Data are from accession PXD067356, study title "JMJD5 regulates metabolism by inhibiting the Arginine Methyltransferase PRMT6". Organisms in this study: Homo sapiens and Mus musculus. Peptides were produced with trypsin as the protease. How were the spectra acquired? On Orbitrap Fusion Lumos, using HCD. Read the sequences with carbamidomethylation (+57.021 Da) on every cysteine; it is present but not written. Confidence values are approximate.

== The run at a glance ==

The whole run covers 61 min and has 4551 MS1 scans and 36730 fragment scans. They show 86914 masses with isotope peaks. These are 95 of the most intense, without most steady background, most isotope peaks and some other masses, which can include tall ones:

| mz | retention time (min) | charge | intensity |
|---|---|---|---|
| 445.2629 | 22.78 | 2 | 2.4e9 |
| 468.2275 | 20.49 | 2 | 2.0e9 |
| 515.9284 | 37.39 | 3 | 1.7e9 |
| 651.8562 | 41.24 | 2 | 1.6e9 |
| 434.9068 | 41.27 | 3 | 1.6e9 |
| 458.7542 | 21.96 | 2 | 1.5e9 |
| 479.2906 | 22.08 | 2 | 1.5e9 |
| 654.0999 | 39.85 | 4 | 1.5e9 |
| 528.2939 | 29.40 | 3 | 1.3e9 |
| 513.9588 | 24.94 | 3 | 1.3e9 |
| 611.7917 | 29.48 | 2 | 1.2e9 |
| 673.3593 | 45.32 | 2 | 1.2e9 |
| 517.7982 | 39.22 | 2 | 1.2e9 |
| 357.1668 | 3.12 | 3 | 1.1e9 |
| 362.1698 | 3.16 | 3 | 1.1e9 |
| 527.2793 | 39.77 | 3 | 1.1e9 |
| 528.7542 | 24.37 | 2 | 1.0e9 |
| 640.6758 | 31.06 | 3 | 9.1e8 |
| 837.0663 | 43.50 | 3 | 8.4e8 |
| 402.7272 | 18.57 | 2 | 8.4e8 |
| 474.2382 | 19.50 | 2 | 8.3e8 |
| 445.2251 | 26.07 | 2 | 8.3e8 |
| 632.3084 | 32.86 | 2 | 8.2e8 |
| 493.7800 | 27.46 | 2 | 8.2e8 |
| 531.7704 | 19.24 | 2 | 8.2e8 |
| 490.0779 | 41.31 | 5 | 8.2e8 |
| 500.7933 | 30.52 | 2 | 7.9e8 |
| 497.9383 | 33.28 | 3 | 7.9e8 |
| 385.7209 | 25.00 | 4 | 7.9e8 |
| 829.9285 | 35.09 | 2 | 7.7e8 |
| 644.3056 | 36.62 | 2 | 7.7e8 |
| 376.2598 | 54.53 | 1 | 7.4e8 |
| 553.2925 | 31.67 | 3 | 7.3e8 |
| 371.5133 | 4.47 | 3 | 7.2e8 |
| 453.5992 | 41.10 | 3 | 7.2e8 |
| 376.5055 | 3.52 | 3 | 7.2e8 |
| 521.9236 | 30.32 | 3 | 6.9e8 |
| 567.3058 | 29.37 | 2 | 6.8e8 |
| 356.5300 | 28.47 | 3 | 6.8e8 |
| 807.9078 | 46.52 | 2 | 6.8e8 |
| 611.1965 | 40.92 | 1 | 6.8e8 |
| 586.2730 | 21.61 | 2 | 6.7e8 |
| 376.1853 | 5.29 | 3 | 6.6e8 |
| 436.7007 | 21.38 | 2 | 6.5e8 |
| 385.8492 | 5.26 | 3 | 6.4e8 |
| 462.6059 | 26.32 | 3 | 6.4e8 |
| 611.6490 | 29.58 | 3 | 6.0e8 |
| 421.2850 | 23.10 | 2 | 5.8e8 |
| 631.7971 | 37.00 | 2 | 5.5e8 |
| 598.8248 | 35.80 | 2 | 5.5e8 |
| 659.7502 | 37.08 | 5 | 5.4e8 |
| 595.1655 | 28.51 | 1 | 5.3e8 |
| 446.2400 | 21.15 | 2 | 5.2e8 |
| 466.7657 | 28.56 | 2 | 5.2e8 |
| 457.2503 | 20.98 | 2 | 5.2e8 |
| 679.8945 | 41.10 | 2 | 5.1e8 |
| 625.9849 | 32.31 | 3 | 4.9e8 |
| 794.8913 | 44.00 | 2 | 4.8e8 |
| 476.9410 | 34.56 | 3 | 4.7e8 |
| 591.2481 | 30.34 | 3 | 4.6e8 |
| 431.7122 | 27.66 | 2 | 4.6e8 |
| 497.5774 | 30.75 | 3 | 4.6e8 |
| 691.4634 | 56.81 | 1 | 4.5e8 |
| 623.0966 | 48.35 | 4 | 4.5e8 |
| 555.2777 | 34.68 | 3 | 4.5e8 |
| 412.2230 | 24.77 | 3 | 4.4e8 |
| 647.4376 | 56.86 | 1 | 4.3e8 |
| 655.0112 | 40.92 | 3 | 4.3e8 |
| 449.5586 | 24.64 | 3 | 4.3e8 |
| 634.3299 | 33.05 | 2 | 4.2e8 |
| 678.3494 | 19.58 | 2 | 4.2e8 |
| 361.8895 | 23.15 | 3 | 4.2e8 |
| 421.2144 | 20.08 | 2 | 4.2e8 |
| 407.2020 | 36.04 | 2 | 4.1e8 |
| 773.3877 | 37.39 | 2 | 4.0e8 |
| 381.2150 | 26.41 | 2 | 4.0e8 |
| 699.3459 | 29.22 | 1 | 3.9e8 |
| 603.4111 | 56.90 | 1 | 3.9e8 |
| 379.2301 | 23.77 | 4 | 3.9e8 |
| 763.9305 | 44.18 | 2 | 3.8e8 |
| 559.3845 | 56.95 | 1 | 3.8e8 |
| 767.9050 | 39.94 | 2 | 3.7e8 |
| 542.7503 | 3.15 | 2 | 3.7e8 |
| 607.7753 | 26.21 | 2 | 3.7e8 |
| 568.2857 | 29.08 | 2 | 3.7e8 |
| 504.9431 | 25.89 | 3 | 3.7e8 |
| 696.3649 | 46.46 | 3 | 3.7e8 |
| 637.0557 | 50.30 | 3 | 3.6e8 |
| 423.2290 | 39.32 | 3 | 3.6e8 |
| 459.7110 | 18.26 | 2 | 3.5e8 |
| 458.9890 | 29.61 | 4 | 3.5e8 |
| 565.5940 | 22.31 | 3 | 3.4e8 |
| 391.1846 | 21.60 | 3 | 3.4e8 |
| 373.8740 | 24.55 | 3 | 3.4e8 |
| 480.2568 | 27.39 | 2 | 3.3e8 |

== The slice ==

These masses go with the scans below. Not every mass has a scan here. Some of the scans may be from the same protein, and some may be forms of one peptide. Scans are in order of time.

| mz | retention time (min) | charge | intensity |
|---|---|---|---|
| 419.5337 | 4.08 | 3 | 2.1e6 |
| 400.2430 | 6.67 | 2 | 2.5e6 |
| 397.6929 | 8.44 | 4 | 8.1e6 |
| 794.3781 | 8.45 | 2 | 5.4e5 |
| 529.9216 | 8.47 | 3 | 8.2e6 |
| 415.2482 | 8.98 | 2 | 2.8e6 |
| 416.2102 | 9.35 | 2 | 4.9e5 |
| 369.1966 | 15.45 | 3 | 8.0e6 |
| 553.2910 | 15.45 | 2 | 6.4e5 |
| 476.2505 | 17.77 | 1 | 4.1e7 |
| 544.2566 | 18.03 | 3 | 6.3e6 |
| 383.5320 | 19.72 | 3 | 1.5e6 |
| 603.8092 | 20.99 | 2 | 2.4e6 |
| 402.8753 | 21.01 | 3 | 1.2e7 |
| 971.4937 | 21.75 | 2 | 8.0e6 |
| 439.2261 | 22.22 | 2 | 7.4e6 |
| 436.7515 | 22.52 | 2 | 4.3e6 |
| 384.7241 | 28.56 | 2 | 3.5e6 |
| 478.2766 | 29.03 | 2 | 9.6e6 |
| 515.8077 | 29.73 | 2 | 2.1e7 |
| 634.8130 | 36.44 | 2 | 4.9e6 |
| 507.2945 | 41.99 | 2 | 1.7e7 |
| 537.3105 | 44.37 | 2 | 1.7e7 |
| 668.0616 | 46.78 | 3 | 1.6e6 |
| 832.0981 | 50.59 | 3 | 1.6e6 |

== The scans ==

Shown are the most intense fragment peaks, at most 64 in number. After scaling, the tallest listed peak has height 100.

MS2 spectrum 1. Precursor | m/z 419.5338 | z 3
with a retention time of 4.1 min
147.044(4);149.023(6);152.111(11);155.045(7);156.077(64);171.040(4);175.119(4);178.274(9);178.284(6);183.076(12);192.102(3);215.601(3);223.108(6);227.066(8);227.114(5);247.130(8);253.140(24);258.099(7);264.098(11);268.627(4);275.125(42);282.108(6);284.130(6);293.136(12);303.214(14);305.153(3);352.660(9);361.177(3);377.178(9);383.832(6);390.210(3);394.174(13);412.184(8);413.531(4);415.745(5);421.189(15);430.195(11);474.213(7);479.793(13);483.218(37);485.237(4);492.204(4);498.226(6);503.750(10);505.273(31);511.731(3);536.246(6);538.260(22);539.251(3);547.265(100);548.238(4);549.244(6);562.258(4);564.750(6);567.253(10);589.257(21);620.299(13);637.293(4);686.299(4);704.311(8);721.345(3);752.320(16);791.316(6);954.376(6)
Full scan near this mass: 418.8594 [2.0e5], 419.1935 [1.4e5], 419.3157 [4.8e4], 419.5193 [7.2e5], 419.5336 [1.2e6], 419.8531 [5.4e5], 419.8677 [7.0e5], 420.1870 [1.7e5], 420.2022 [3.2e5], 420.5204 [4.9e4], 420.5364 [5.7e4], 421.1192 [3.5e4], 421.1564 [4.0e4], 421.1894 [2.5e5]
Shortlist:
* YSRETDSDRK [99%]
Ions assigned: y9(2+) at 547.265, y4 at 505.273, y4(2+) at 253.140, y9-18(2+) at 538.260, b6 at 752.320, y2 at 303.214, y5 at 620.299, y2(2+) at 152.111, y8(2+) at 503.750, y6-17(2+) at 352.660, b8 at 954.376, a2 at 223.108, b4 at 536.246, b5 at 637.293, prec-18(3+) at 413.531, b4(2+) at 268.627, y6 at 721.345, y6(2+) at 361.177

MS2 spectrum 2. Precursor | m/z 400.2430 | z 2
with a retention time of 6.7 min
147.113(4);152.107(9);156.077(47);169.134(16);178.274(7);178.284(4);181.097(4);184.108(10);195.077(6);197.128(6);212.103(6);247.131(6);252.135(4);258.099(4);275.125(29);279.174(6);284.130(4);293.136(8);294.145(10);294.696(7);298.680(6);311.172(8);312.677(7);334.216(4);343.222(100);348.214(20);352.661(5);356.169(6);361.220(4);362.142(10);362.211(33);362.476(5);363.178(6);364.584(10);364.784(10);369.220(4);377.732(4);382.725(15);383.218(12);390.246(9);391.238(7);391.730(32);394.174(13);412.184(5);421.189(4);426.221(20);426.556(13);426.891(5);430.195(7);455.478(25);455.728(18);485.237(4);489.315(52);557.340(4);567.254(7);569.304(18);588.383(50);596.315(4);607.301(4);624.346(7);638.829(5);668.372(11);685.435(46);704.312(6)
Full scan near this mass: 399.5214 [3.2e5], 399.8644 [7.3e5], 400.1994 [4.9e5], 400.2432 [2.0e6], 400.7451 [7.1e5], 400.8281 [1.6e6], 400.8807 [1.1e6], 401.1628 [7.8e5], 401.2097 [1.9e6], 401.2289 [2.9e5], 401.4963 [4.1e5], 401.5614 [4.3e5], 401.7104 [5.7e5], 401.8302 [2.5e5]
Shortlist:
* NPVVRSK [95%]
Ions assigned: y6(2+) at 343.222, y4 at 489.315, y5 at 588.383, y6 at 685.435, prec-17(2+) at 391.730, int PV-28 at 169.134, a2 at 184.108, b3-17 at 294.145, y3 at 390.246, b3 at 311.172, y5(2+) at 294.696, prec-18(2+) at 391.238, b2-17 at 195.077, b2 at 212.103, int PV at 197.128, y6-18(2+) at 334.216, y1 at 147.113

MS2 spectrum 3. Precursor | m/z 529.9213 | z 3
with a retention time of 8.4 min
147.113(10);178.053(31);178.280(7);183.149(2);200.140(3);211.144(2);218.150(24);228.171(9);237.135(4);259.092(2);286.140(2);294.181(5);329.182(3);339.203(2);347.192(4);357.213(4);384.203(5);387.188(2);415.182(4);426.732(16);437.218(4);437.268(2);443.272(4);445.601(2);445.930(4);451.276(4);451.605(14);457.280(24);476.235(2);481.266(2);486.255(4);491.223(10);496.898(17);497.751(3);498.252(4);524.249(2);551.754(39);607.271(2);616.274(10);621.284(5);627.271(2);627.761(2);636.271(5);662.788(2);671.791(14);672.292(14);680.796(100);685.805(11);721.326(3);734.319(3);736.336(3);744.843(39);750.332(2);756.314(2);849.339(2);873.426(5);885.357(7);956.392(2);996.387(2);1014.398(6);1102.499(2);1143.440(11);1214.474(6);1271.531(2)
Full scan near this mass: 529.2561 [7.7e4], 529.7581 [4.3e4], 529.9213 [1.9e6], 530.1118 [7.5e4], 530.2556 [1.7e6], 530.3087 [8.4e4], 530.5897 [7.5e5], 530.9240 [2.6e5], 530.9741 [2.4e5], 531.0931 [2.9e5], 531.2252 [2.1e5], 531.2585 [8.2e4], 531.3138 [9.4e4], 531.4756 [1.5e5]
Shortlist:
* VKEEPRDEEEEAK [99%]
Ions assigned: y11(2+) at 680.796, y9(2+) at 551.754, y12(2+) at 744.843, y2 at 218.150, y12(3+) at 496.898, y11-18(2+) M+1 at 672.292, y11-18(2+) at 671.791, b11(2+) at 685.805, y1 at 147.113, y10(2+) at 616.274, b2 at 228.171, b10(2+) at 621.284, b3 at 357.213, y3 at 347.192, b4 at 486.255, y2-18 at 200.140, y12-17(2+) at 736.336, y3-18 at 329.182, b12(2+) at 721.326, y6 at 734.319, prec-17(3+) at 524.249, int PRDEE at 627.271, y4 at 476.235, y10-18(2+) at 607.271, b2-17 at 211.144, int EE at 259.092, y9 at 1102.499, int PRDEEE at 756.314, y7 at 849.339, int KEE at 387.188, b3-18 at 339.203

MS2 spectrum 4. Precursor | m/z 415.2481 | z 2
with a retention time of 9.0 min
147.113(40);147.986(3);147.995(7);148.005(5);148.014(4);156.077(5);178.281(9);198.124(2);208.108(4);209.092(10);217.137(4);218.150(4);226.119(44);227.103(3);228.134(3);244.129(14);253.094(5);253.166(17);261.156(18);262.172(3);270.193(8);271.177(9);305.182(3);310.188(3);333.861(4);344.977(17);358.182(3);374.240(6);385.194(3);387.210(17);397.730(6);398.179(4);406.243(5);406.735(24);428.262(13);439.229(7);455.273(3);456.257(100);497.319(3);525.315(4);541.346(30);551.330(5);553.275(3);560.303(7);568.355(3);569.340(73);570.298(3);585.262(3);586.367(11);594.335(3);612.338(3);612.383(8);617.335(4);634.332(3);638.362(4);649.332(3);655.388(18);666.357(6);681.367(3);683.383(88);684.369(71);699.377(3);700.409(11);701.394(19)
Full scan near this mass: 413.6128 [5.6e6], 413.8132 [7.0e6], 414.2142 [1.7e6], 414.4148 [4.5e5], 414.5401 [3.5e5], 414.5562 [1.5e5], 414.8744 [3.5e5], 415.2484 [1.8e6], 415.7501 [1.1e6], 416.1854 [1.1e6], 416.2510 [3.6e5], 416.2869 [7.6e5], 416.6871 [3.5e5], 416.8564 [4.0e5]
Shortlist:
* LRGEINK [75%]
* something unlisted [25%]
Ions assigned: b4 at 456.257, b6 at 683.383, b5 at 569.340, y1 at 147.113, a5 at 541.346, prec-17(2+) at 406.735, y2 at 261.156, a6 at 655.388, b2-17 at 253.166, y2-17 at 244.129, a4 at 428.262, b2 at 270.193, y5 at 560.303, b4-17 at 439.229, b6-17 at 666.357, y3 at 374.240, prec-18(2+) at 406.243, b5-18 at 551.330, int IN at 228.134, y6-17 at 699.377, b3-17 at 310.188

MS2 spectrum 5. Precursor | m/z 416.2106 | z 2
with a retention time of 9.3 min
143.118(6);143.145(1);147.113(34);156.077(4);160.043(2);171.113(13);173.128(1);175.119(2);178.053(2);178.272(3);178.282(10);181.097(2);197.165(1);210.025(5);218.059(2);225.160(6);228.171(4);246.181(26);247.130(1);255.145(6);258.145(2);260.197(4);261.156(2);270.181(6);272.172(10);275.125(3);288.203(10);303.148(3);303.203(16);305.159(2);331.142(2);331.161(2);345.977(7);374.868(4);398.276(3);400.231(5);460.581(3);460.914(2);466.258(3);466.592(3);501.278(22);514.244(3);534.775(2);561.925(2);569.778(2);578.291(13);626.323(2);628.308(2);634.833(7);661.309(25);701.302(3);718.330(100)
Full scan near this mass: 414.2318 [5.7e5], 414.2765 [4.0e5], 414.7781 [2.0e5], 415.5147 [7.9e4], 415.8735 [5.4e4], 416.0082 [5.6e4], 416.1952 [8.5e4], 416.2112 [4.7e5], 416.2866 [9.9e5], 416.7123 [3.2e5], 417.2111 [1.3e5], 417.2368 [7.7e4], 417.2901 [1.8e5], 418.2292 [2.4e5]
Shortlist:
* IGCTQPR [99%]
Ions assigned: y6 at 718.330, y5 at 661.309, y4 at 501.278, b2 at 171.113, y2 at 272.172, y2-17 at 255.145, a2 at 143.118, y3 at 400.231, a3 at 303.148, y6-17 at 701.302, b3 at 331.142, int GC at 218.059, y1 at 175.119, y5(2+) at 331.161

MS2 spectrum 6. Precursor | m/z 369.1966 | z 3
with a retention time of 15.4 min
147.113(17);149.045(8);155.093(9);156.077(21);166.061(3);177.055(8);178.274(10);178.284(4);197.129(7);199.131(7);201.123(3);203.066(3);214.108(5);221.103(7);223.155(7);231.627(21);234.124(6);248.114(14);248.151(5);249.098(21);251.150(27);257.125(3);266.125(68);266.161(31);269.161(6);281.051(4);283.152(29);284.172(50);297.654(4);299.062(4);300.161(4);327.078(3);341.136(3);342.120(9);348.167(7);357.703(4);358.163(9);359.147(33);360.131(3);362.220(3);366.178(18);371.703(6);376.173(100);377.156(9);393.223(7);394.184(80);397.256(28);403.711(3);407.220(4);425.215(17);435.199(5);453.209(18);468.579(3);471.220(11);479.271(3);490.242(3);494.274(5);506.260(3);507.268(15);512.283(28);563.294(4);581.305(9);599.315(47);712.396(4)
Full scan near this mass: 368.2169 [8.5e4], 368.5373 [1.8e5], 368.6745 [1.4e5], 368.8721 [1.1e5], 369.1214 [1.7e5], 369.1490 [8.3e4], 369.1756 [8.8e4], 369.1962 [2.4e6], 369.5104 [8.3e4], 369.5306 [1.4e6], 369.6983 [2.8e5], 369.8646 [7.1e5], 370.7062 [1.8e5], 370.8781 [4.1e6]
Shortlist:
* HQQLSDLHK [99%]
Ions assigned: b3-18 at 376.173, b3 at 394.184, b2 at 266.125, y2 at 284.172, y5 at 599.315, y2-18 at 266.161, y3 at 397.256, y4 at 512.283, int LH at 251.150, b2-17 at 249.098, int SDLH at 453.209, int DLH at 366.178, y1 at 147.113, b4 at 507.268, b2-18 at 248.114, b3-17 at 377.156, y5-18 at 581.305, y3(2+) at 199.131, int LH-28 at 223.155, y4-18 at 494.274, b5(2+) at 297.654, y5(2+) at 300.161, y6 at 712.396, a4 at 479.271, int LS at 201.123, b4-17 at 490.242, int SD at 203.066, int QQ at 257.125

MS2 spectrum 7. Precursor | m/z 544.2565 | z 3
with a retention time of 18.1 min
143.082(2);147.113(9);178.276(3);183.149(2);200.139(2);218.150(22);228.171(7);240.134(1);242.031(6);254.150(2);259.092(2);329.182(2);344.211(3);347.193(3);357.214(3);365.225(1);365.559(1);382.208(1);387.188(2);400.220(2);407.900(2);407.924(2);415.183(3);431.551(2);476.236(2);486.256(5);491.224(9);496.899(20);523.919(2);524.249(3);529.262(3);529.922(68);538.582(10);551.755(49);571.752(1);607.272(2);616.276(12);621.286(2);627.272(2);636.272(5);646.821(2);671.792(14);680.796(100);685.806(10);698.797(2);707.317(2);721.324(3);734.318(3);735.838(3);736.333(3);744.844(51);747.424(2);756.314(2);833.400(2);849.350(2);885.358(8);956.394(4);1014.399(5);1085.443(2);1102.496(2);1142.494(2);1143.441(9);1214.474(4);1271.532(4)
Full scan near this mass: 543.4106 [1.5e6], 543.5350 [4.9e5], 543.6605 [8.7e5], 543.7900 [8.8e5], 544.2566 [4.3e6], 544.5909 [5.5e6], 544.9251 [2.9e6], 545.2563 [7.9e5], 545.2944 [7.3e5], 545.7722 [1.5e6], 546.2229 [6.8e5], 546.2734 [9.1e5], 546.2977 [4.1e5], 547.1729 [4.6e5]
Compared with scan 3, this peptide measures about 43.01 Da heavier. The peaks in common include scan 3's y6, y7, y9, y9(2+), y10(2+), y11(2+), y12(2+) and y12(3+). Moved by the same mass, divided by the ion's charge: that scan's b3 to 400.220, b4 to 529.262, b11(2+) to 707.317.
Shortlist:
* (+43.01)-VKEEPRDEEEEAK [85%]
* something unlisted [15%]
Ions assigned: y11(2+) at 680.796, y12(2+) at 744.844, y9(2+) at 551.755, y2 at 218.150, y12(3+) at 496.899, y11-18(2+) at 671.792, y10(2+) at 616.276, prec-17(3+) at 538.582, y1 at 147.113, b4 at 529.262, y12-17(2+) at 736.333, y3 at 347.193, y12-18(2+) at 735.838, y6 at 734.318, b11-17(2+) at 698.797, int KEE at 387.188, y2-18 at 200.139, b11(2+) at 707.317, y3-18 at 329.182, y9 at 1102.496, int PRDEEE at 756.314, y4 at 476.236, b2-17 at 254.150, b1 at 143.082, y7 at 849.350, int PRDEE at 627.272, b3 at 400.220, int EE at 259.092, y10-18(2+) at 607.272, b3-18 at 382.208

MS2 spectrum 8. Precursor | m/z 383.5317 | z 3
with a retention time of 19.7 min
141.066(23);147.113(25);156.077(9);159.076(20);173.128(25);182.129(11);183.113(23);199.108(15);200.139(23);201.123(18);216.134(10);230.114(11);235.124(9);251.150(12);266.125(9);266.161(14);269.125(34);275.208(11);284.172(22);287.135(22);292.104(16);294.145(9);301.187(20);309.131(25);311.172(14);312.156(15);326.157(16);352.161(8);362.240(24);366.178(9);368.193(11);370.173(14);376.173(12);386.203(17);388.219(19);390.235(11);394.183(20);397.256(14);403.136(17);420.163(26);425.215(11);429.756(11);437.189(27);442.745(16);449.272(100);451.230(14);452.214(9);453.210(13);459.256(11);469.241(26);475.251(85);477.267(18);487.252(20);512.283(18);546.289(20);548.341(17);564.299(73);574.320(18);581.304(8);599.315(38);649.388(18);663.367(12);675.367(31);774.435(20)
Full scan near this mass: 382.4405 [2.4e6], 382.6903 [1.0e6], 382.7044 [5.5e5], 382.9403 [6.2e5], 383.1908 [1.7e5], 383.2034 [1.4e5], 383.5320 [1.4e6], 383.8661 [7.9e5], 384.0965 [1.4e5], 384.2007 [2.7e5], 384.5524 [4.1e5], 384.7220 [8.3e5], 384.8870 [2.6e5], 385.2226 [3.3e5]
Compared with scan 6, the neutral mass is about 43.01 Da heavier. Shared peaks include that scan's y1, y2, y3, y4 and y5. Moved by the same mass: that scan's b2 to 309.131, b3 to 437.189.
Shortlist:
* (+43.01)-HQQLSDLHK [85%]
* something unlisted [15%]
Ions assigned: y5 at 599.315, b3 at 437.189, b3-17 at 420.163, b2 at 309.131, y1 at 147.113, y2 at 284.172, y4 at 512.283, b2-17 at 292.104, y3 at 397.256, y2-18 at 266.161, y5-18 at 581.304

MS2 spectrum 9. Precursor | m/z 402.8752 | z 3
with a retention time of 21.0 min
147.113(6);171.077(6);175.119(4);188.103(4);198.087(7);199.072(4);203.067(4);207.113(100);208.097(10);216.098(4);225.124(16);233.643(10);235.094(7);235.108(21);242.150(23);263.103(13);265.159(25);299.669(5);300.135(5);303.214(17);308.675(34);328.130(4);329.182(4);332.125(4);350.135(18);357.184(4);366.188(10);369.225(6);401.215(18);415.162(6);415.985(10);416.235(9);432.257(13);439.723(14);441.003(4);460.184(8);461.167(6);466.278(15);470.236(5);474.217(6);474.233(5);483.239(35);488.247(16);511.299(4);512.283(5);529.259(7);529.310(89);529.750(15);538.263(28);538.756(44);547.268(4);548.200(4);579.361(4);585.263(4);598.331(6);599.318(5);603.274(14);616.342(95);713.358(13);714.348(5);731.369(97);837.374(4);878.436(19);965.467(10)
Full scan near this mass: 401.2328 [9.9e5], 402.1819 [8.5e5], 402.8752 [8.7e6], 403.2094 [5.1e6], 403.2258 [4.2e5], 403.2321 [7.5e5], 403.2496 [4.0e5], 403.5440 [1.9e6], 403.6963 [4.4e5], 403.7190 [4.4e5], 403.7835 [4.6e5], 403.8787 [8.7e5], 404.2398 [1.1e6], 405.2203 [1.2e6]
Shortlist:
* LQSFDSPERK [99%]
Ions assigned: int SF-28 at 207.113, y6 at 731.369, y5 at 616.342, y4 at 529.310, y9-17(2+) at 538.756, y8(2+) at 483.239, y5(2+) at 308.675, y9-18(2+) at 538.263, y4(2+) at 265.159, b2 at 242.150, int SF at 235.108, y7 at 878.436, int SFD at 350.135, y2 at 303.214, b2-17 at 225.124, y7(2+) at 439.723, y3 at 432.257, int FD at 263.103, y6-18 at 713.358, y6(2+) at 366.188, y8 at 965.467, int QS-18 at 198.087, y5-18 at 598.331, y1 at 147.113, int SPER at 470.236, y5-18(2+) at 299.669, y6-17 at 714.348, y8-18(2+) at 474.233, y4-17 at 512.283, y5-17 at 599.318, y9(2+) at 547.268, int QS at 216.098, y4-18 at 511.299, int DS at 203.067, int QS-28 at 188.103, int SFD-18 at 332.125, b3 at 329.182, y6-18(2+) at 357.184

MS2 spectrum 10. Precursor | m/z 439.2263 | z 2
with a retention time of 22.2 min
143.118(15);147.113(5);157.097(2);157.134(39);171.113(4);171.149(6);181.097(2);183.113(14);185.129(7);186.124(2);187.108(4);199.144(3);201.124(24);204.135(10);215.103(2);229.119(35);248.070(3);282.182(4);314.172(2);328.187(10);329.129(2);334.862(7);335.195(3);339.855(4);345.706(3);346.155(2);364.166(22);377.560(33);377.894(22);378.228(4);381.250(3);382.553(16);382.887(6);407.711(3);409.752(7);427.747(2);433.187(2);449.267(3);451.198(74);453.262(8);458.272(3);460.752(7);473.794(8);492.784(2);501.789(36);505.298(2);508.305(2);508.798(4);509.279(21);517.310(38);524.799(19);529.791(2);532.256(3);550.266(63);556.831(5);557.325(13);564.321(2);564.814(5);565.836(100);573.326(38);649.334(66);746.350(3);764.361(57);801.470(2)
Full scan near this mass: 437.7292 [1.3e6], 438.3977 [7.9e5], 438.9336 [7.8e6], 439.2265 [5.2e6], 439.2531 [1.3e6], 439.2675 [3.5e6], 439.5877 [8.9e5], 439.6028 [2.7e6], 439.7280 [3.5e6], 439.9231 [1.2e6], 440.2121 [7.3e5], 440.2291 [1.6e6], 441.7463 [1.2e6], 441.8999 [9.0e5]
Shortlist:
* LDVVSCGK [99%]
Ions assigned: y4 at 451.198, y6 at 649.334, y5 at 550.266, y7 at 764.361, b2 at 229.119, a2 at 201.124, y3 at 364.166, y2 at 204.135, b3 at 328.187, int VV-28 at 171.149, y1 at 147.113, y2-17 at 187.108, y7-18 at 746.350, y5-18 at 532.256, int VV at 199.144, int SC at 248.070, y4-18 at 433.187, y3-18 at 346.155, y2-18 at 186.124, int DV at 215.103, int DVV at 314.172

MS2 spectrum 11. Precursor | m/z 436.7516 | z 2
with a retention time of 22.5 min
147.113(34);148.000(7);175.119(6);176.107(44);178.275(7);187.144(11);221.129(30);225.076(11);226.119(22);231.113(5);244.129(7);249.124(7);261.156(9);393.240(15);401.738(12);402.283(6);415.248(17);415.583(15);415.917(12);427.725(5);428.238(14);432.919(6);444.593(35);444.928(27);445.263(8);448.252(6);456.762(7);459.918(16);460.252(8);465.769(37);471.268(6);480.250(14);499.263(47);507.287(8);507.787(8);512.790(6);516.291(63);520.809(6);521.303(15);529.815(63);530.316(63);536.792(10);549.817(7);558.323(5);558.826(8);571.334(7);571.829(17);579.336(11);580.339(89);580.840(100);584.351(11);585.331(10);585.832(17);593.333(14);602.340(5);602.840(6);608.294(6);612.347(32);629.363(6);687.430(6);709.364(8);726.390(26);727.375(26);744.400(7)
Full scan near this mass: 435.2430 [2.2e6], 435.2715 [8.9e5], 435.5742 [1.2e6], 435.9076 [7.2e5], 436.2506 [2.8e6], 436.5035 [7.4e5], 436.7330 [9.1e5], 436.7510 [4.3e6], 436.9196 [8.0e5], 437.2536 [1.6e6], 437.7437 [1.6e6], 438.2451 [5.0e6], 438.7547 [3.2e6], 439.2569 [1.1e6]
Shortlist: none found

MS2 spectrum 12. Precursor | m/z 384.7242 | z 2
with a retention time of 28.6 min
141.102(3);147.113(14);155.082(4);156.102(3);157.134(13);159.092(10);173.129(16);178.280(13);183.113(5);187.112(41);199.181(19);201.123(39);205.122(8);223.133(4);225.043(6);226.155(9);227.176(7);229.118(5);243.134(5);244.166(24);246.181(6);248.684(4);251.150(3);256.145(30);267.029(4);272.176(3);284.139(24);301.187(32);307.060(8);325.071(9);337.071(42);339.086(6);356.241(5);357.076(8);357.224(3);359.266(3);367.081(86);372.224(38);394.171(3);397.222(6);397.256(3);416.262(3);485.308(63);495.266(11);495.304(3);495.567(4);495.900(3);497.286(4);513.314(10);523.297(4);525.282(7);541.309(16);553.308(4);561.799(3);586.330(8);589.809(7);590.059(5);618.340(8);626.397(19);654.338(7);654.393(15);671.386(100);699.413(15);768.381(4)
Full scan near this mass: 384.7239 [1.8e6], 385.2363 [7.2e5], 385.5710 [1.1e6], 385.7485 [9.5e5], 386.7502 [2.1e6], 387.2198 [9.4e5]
Shortlist:
* PWLAGPK [99%]
Ions assigned: y6 at 671.386, y5 at 485.308, y4 at 372.224, y3 at 301.187, a2 at 256.145, y2 at 244.166, b2 at 284.139, y1 at 147.113, imm W at 159.092, y2-18 at 226.155, b5 at 525.282, b3 at 397.222, a5 at 497.286

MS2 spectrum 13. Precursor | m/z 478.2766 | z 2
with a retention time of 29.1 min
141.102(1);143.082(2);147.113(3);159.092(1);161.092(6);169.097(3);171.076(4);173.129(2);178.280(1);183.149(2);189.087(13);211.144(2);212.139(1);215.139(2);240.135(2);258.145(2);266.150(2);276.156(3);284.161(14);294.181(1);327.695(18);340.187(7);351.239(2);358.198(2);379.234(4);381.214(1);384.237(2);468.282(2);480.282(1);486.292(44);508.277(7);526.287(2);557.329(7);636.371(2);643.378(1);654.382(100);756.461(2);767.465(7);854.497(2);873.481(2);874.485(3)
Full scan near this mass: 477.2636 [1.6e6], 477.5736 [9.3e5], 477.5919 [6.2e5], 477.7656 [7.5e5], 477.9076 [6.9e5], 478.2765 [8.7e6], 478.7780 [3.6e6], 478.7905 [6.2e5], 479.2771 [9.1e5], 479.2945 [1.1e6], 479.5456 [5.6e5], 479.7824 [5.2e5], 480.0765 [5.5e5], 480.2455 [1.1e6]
Shortlist:
* TSIPAPLEK [99%]
Ions assigned: y6 at 654.382, y4 at 486.292, y6(2+) at 327.695, b3-18 at 284.161, b2 at 189.087, y7 at 767.465, y5 at 557.329, int PAPLE at 508.277, int PLE at 340.187, a2 at 161.092, b2-18 at 171.076, int IPAP at 379.234, y2 at 276.156, int PA at 169.097, y1 at 147.113, y7(2+) at 384.237, y4-18 at 468.282, y6-18 at 636.371, int IP at 211.144, y2-18 at 258.145, y8 at 854.497, int PAP at 266.150, int IP-28 at 183.149, int PA-28 at 141.102, b4-18 at 381.214

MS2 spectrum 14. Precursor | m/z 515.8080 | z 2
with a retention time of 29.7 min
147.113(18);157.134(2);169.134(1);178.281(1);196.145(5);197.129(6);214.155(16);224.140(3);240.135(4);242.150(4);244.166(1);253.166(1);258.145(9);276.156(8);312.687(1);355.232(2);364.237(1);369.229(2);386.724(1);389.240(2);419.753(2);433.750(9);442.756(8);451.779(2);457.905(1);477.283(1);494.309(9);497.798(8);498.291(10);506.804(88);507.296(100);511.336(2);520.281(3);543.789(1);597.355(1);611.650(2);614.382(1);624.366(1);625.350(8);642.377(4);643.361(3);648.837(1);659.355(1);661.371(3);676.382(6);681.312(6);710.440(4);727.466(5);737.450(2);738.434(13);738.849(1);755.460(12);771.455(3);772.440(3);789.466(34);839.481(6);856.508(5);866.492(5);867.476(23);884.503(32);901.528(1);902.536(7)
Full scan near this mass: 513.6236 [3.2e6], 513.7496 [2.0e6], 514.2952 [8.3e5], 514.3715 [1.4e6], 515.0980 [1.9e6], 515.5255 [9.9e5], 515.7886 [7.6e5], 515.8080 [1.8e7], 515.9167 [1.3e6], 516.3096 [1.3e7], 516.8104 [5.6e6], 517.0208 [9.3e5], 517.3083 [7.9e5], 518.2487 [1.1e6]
Shortlist:
* QILRMLEK [99%]
Ions assigned: prec-17(2+) at 507.296, prec-18(2+) at 506.804, y6 at 789.466, b7 at 884.503, b7-17 at 867.476, y1 at 147.113, a2 at 214.155, b6-17 at 738.434, b6 at 755.460, y2-18 at 258.145, b4-17 at 494.309, b7-18(2+) at 433.750, b5-17 at 625.350, y2 at 276.156, b7(2+) at 442.756, y5 at 676.382, b7-18 at 866.492, a7 at 856.508, a6 at 727.466, b5 at 642.377, b2 at 242.150, y6-17 at 772.440, y6-18 at 771.455, y4 at 520.281, b2-18 at 224.140, y3 at 389.240, b6-18(2+) at 369.229, b6-18 at 737.450, y7(2+) at 451.779, b4 at 511.336, b3 at 355.232, y5-17 at 659.355, b5-18(2+) at 312.687, y6-17(2+) at 386.724, b5-18 at 624.366, a5 at 614.382

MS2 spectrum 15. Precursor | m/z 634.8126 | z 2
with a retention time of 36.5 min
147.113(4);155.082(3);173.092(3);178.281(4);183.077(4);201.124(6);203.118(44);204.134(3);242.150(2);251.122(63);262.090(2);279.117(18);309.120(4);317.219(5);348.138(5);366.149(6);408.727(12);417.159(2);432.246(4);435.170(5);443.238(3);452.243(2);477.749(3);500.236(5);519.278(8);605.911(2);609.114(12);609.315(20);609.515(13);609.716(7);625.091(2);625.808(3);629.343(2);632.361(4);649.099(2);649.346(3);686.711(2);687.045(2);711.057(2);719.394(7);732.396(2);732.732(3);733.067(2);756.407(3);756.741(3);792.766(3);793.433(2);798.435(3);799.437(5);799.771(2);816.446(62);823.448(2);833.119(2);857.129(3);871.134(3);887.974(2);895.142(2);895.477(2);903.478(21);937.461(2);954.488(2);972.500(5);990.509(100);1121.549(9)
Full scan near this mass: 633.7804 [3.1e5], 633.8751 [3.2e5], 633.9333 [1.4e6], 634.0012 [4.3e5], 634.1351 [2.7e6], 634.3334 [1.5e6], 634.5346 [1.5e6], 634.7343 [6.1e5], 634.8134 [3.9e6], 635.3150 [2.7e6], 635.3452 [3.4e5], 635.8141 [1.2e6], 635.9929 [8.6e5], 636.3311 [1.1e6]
Shortlist:
* FMSSPSLSDLGK [99%]
Ions assigned: y10 at 990.509, a2 at 251.122, y8 at 816.446, y9 at 903.478, b2 at 279.117, y8(2+) at 408.727, y11 at 1121.549, y5 at 519.278, y7 at 719.394, int SL at 201.124, b3 at 366.149, b3-18 at 348.138, b4-18 at 435.170, y3 at 317.219, int PSLSD at 500.236, y10-18 at 972.500, y4 at 432.246, y1 at 147.113, y6 at 632.361, prec-18(2+) at 625.808, y2 at 204.134, y8-18 at 798.435, y9-18(2+) at 443.238, y9(2+) at 452.243

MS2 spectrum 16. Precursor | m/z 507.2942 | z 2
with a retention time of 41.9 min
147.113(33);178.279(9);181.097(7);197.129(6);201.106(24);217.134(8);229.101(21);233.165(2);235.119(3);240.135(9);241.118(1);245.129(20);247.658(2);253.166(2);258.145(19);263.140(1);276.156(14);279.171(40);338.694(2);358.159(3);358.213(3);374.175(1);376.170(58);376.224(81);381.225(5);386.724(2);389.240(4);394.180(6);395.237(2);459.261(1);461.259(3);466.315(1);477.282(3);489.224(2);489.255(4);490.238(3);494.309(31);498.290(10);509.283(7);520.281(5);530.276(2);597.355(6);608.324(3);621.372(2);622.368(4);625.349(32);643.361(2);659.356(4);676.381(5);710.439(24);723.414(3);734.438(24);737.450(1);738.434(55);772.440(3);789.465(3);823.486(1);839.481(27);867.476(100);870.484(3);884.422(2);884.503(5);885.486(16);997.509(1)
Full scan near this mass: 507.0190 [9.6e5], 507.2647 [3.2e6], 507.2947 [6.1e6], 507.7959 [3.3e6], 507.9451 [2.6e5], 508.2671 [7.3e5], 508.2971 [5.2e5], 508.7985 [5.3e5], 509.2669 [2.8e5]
Relative to scan 14, this peptide measures about 17.03 Da lighter. Shared peaks include scan 14's y1, y2, y3, y4, y5 and y6. Shifted by that mass: scan 14's b4 to 494.309, b5 to 625.349, b6 to 738.434, b7 to 867.476.
Shortlist:
* (-17.03)-QILRMLEK [99%]
Ions assigned: b7 at 867.476, b6 at 738.434, y1 at 147.113, b5 at 625.349, b4 at 494.309, a7 at 839.481, a6 at 710.439, y2-18 at 258.145, y2 at 276.156, prec-18(2+) at 498.290, a5 at 597.355, a2 at 197.129, y5 at 676.381, y4 at 520.281, y3 at 389.240, y5-17 at 659.356, b4-17 at 477.282, b5-17 at 608.324, y6-17 at 772.440, y6 at 789.465, y6(2+) at 395.237, int RMLE at 530.276, b4(2+) at 247.658, y6-17(2+) at 386.724, y5(2+) at 338.694, a4 at 466.315, int MLE at 374.175

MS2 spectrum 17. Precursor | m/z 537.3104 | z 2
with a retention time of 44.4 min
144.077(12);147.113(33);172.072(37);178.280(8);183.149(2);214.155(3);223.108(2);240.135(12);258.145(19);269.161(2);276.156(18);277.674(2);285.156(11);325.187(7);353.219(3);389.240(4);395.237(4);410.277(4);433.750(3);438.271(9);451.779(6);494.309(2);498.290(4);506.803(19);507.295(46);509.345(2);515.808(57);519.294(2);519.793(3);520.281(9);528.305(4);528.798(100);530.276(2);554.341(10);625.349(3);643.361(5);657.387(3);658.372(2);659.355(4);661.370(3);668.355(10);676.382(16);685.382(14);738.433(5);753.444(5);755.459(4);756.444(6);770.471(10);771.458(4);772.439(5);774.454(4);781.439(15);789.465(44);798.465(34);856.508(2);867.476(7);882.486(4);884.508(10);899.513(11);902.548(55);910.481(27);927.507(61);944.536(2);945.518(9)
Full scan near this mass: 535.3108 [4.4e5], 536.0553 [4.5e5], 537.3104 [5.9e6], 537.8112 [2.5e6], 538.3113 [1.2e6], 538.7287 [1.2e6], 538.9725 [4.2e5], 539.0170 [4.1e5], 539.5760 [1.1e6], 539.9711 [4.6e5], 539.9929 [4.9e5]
Compared with scan 14, the neutral mass is about 43.00 Da heavier. Recurring here: scan 14's y1, y2, y3, y4, y5, y6 and y7(2+). Moved by the same mass: scan 14's b2 to 285.156, b4 to 554.341, b5 to 685.382, b6 to 798.465, b7 to 927.507.
Shortlist:
* (+43.01)-QILRMLEK [90%]
Ions assigned: prec-17(2+) at 528.798, b7 at 927.507, y7 at 902.548, y6 at 789.465, b1 at 172.072, b6 at 798.465, y1 at 147.113, b7-17 at 910.481, y2-18 at 258.145, y2 at 276.156, y5 at 676.382, b6-17 at 781.439, b5 at 685.382, a1 at 144.077, b2 at 285.156, a7 at 899.513, a6 at 770.471, b4 at 554.341, b5-17 at 668.355, y4 at 520.281, y7(2+) at 451.779, y6-17 at 772.439, y5-17 at 659.355, y6-18 at 771.458, prec-18(2+) at 528.305, y3 at 389.240, y6(2+) at 395.237, a5 at 657.387, b4-17(2+) at 269.161, int RMLE at 530.276, y5-18 at 658.372, b4(2+) at 277.674

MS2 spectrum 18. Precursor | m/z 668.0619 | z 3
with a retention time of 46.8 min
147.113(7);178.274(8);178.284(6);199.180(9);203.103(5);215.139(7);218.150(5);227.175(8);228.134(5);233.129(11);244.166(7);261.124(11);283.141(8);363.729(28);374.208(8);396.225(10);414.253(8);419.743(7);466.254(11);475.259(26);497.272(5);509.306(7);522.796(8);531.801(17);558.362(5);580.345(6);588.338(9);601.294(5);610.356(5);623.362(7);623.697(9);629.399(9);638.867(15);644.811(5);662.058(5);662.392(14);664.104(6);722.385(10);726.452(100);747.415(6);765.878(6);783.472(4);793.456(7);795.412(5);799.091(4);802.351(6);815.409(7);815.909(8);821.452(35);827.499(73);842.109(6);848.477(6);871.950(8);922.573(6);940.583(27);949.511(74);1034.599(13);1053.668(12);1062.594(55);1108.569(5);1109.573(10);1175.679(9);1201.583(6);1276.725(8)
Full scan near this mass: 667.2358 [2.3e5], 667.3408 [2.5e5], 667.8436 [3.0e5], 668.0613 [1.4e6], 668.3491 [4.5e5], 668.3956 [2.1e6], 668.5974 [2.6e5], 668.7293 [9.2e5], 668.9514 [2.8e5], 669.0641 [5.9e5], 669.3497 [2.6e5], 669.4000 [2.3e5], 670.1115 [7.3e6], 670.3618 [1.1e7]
Shortlist:
* TTLRYSVQLLTPANLLAK [99%]
Ions assigned: y7 at 726.452, b8 at 949.511, y8 at 827.499, b9 at 1062.594, b7 at 821.452, y7(2+) at 363.729, y9 at 940.583, b8(2+) at 475.259, b9(2+) at 531.801, b11(2+) at 638.867, prec-17(3+) at 662.392, a9 at 1034.599, y10 at 1053.668, b8-18(2+) at 466.254, b6 at 722.385, int PANL at 396.225, b10 at 1175.679, y6 at 629.399, b10(2+) at 588.338, int LL-28 at 199.180, b9-18(2+) at 522.796, int LL at 227.175, b11 at 1276.725, y8(2+) at 414.253, int PAN at 283.141, int TL at 215.139, y1 at 147.113, int PANLL at 509.306, a7 at 793.456, y9-18 at 922.573, int PANLLA at 580.345, y5 at 558.362, y2 at 218.150, prec-18(3+) at 662.058, b4-17(2+) at 228.134, b2 at 203.103

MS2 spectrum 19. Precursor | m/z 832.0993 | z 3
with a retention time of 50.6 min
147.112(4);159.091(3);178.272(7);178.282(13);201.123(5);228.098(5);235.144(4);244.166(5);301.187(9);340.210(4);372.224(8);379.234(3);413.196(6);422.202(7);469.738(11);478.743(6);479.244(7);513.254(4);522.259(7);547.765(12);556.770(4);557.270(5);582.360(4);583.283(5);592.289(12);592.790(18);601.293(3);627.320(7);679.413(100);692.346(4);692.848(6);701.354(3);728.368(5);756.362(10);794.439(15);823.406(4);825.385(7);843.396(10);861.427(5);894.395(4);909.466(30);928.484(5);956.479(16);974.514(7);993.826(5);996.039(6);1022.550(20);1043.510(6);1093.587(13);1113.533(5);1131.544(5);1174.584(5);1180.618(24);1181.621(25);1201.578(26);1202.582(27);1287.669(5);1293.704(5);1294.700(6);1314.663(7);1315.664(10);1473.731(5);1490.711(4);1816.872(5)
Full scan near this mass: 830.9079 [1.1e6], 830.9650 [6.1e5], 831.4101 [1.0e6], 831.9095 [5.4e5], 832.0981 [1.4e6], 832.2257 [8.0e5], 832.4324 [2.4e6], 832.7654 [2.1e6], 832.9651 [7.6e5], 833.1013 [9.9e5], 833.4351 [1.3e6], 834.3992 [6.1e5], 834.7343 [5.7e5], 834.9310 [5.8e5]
Shortlist:
* NRDLQESISSAISALDDPPLAGPK [99%]
Ions assigned: y7 at 679.413, y9 at 909.466, b11 M+1 at 1202.582, b11 at 1201.578, y23-18(2+) at 1181.621, y12 at 1180.618, y10 at 1022.550, b8 at 956.479, y8 at 794.439, y11 at 1093.587, b11-18(2+) at 592.289, b8-18(2+) at 469.738, b7 at 843.396, b12 M+1 at 1315.664, b6 at 756.362, y3 at 301.187, y4 at 372.224, b12 at 1314.663, b7-18 at 825.385, b9(2+) at 522.259, b5 at 627.320, b8(2+) M+1 at 479.244, b7(2+) at 422.202, b9 at 1043.510, b13-18(2+) M+1 at 692.848, y13 M+1 at 1294.700, b8(2+) at 478.743, b7-18(2+) at 413.196, y2 at 244.166, y13 at 1293.704, a8 at 928.484, b23(2+) at 1174.584, a6 at 728.368, int SI at 201.123, y1 at 147.112, y6 at 582.360, b13-18(2+) at 692.346, b9-18(2+) at 513.254, y7(2+) at 340.210, b10-18(2+) at 556.770, b11(2+) at 601.293, int PPLA at 379.234, b13(2+) at 701.354

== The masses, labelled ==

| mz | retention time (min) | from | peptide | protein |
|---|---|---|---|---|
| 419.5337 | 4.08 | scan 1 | YSRETDSDRK | RBM6 |
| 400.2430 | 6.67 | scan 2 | NPVVRSK | PRR5 |
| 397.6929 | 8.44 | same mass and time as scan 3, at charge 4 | VKEEPRDEEEEAK | POLR3D |
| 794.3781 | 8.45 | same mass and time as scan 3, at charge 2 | VKEEPRDEEEEAK | POLR3D |
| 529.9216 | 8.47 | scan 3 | VKEEPRDEEEEAK | POLR3D |
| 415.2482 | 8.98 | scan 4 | LRGEINK (uncertain) | RUVBL1, if the peptide is right |
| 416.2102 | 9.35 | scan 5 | IGCTQPR | DHX8 (or a close relative) |
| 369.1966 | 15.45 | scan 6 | HQQLSDLHK | RBM6 (or a close relative) |
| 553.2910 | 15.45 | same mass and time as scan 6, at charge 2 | HQQLSDLHK | RBM6 (or a close relative) |
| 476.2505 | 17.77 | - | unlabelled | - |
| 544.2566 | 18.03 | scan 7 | (+43.01)-VKEEPRDEEEEAK | POLR3D |
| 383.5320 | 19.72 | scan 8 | (+43.01)-HQQLSDLHK | RBM6 (or a close relative) |
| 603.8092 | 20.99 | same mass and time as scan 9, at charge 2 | LQSFDSPERK | RBM6 |
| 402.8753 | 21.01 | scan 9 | LQSFDSPERK | RBM6 |
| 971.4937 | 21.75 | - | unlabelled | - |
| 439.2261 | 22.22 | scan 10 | LDVVSCGK | DHX8 |
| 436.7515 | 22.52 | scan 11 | unlabelled | - |
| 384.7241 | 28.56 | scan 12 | PWLAGPK | POLR3D |
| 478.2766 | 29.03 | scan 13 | TSIPAPLEK | RBM6 |
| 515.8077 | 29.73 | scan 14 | QILRMLEK | POLR3D |
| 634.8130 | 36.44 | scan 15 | FMSSPSLSDLGK | PRR5 |
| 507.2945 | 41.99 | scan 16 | (-17.03)-QILRMLEK | POLR3D |
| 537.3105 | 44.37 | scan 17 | (+43.01)-QILRMLEK | POLR3D |
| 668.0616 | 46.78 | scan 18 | TTLRYSVQLLTPANLLAK | RUVBL1 |
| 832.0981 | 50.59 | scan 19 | NRDLQESISSAISALDDPPLAGPK | PRR12 |

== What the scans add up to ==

- Scans 1, 6, 8, 9 and 13: 4 peptides of RNA-binding protein 6 (RBM6, P78332). These scans cover residues 581-589, 973-981, 1020-1029 and 1033-1042 of its 1123 residues. 1 of the peptides could also come from a close relative.
- Scans 2 and 15: 2 peptides of Proline-rich protein 5 (PRR5, P85299). These scans cover residues 9-20 and 247-253 of its 388 residues.
- Scans 3, 7, 12, 14, 16 and 17: 3 peptides of DNA-directed RNA polymerase III subunit RPC4 (POLR3D, P05423). These scans cover residues 153-160, 200-206 and 219-231 of its 398 residues.
- Scans 5 and 10: 2 peptides of ATP-dependent RNA helicase DHX8 (DHX8, Q14562). These scans cover residues 613-619 and 1091-1098 of its 1220 residues. 1 of the peptides could also come from a close relative.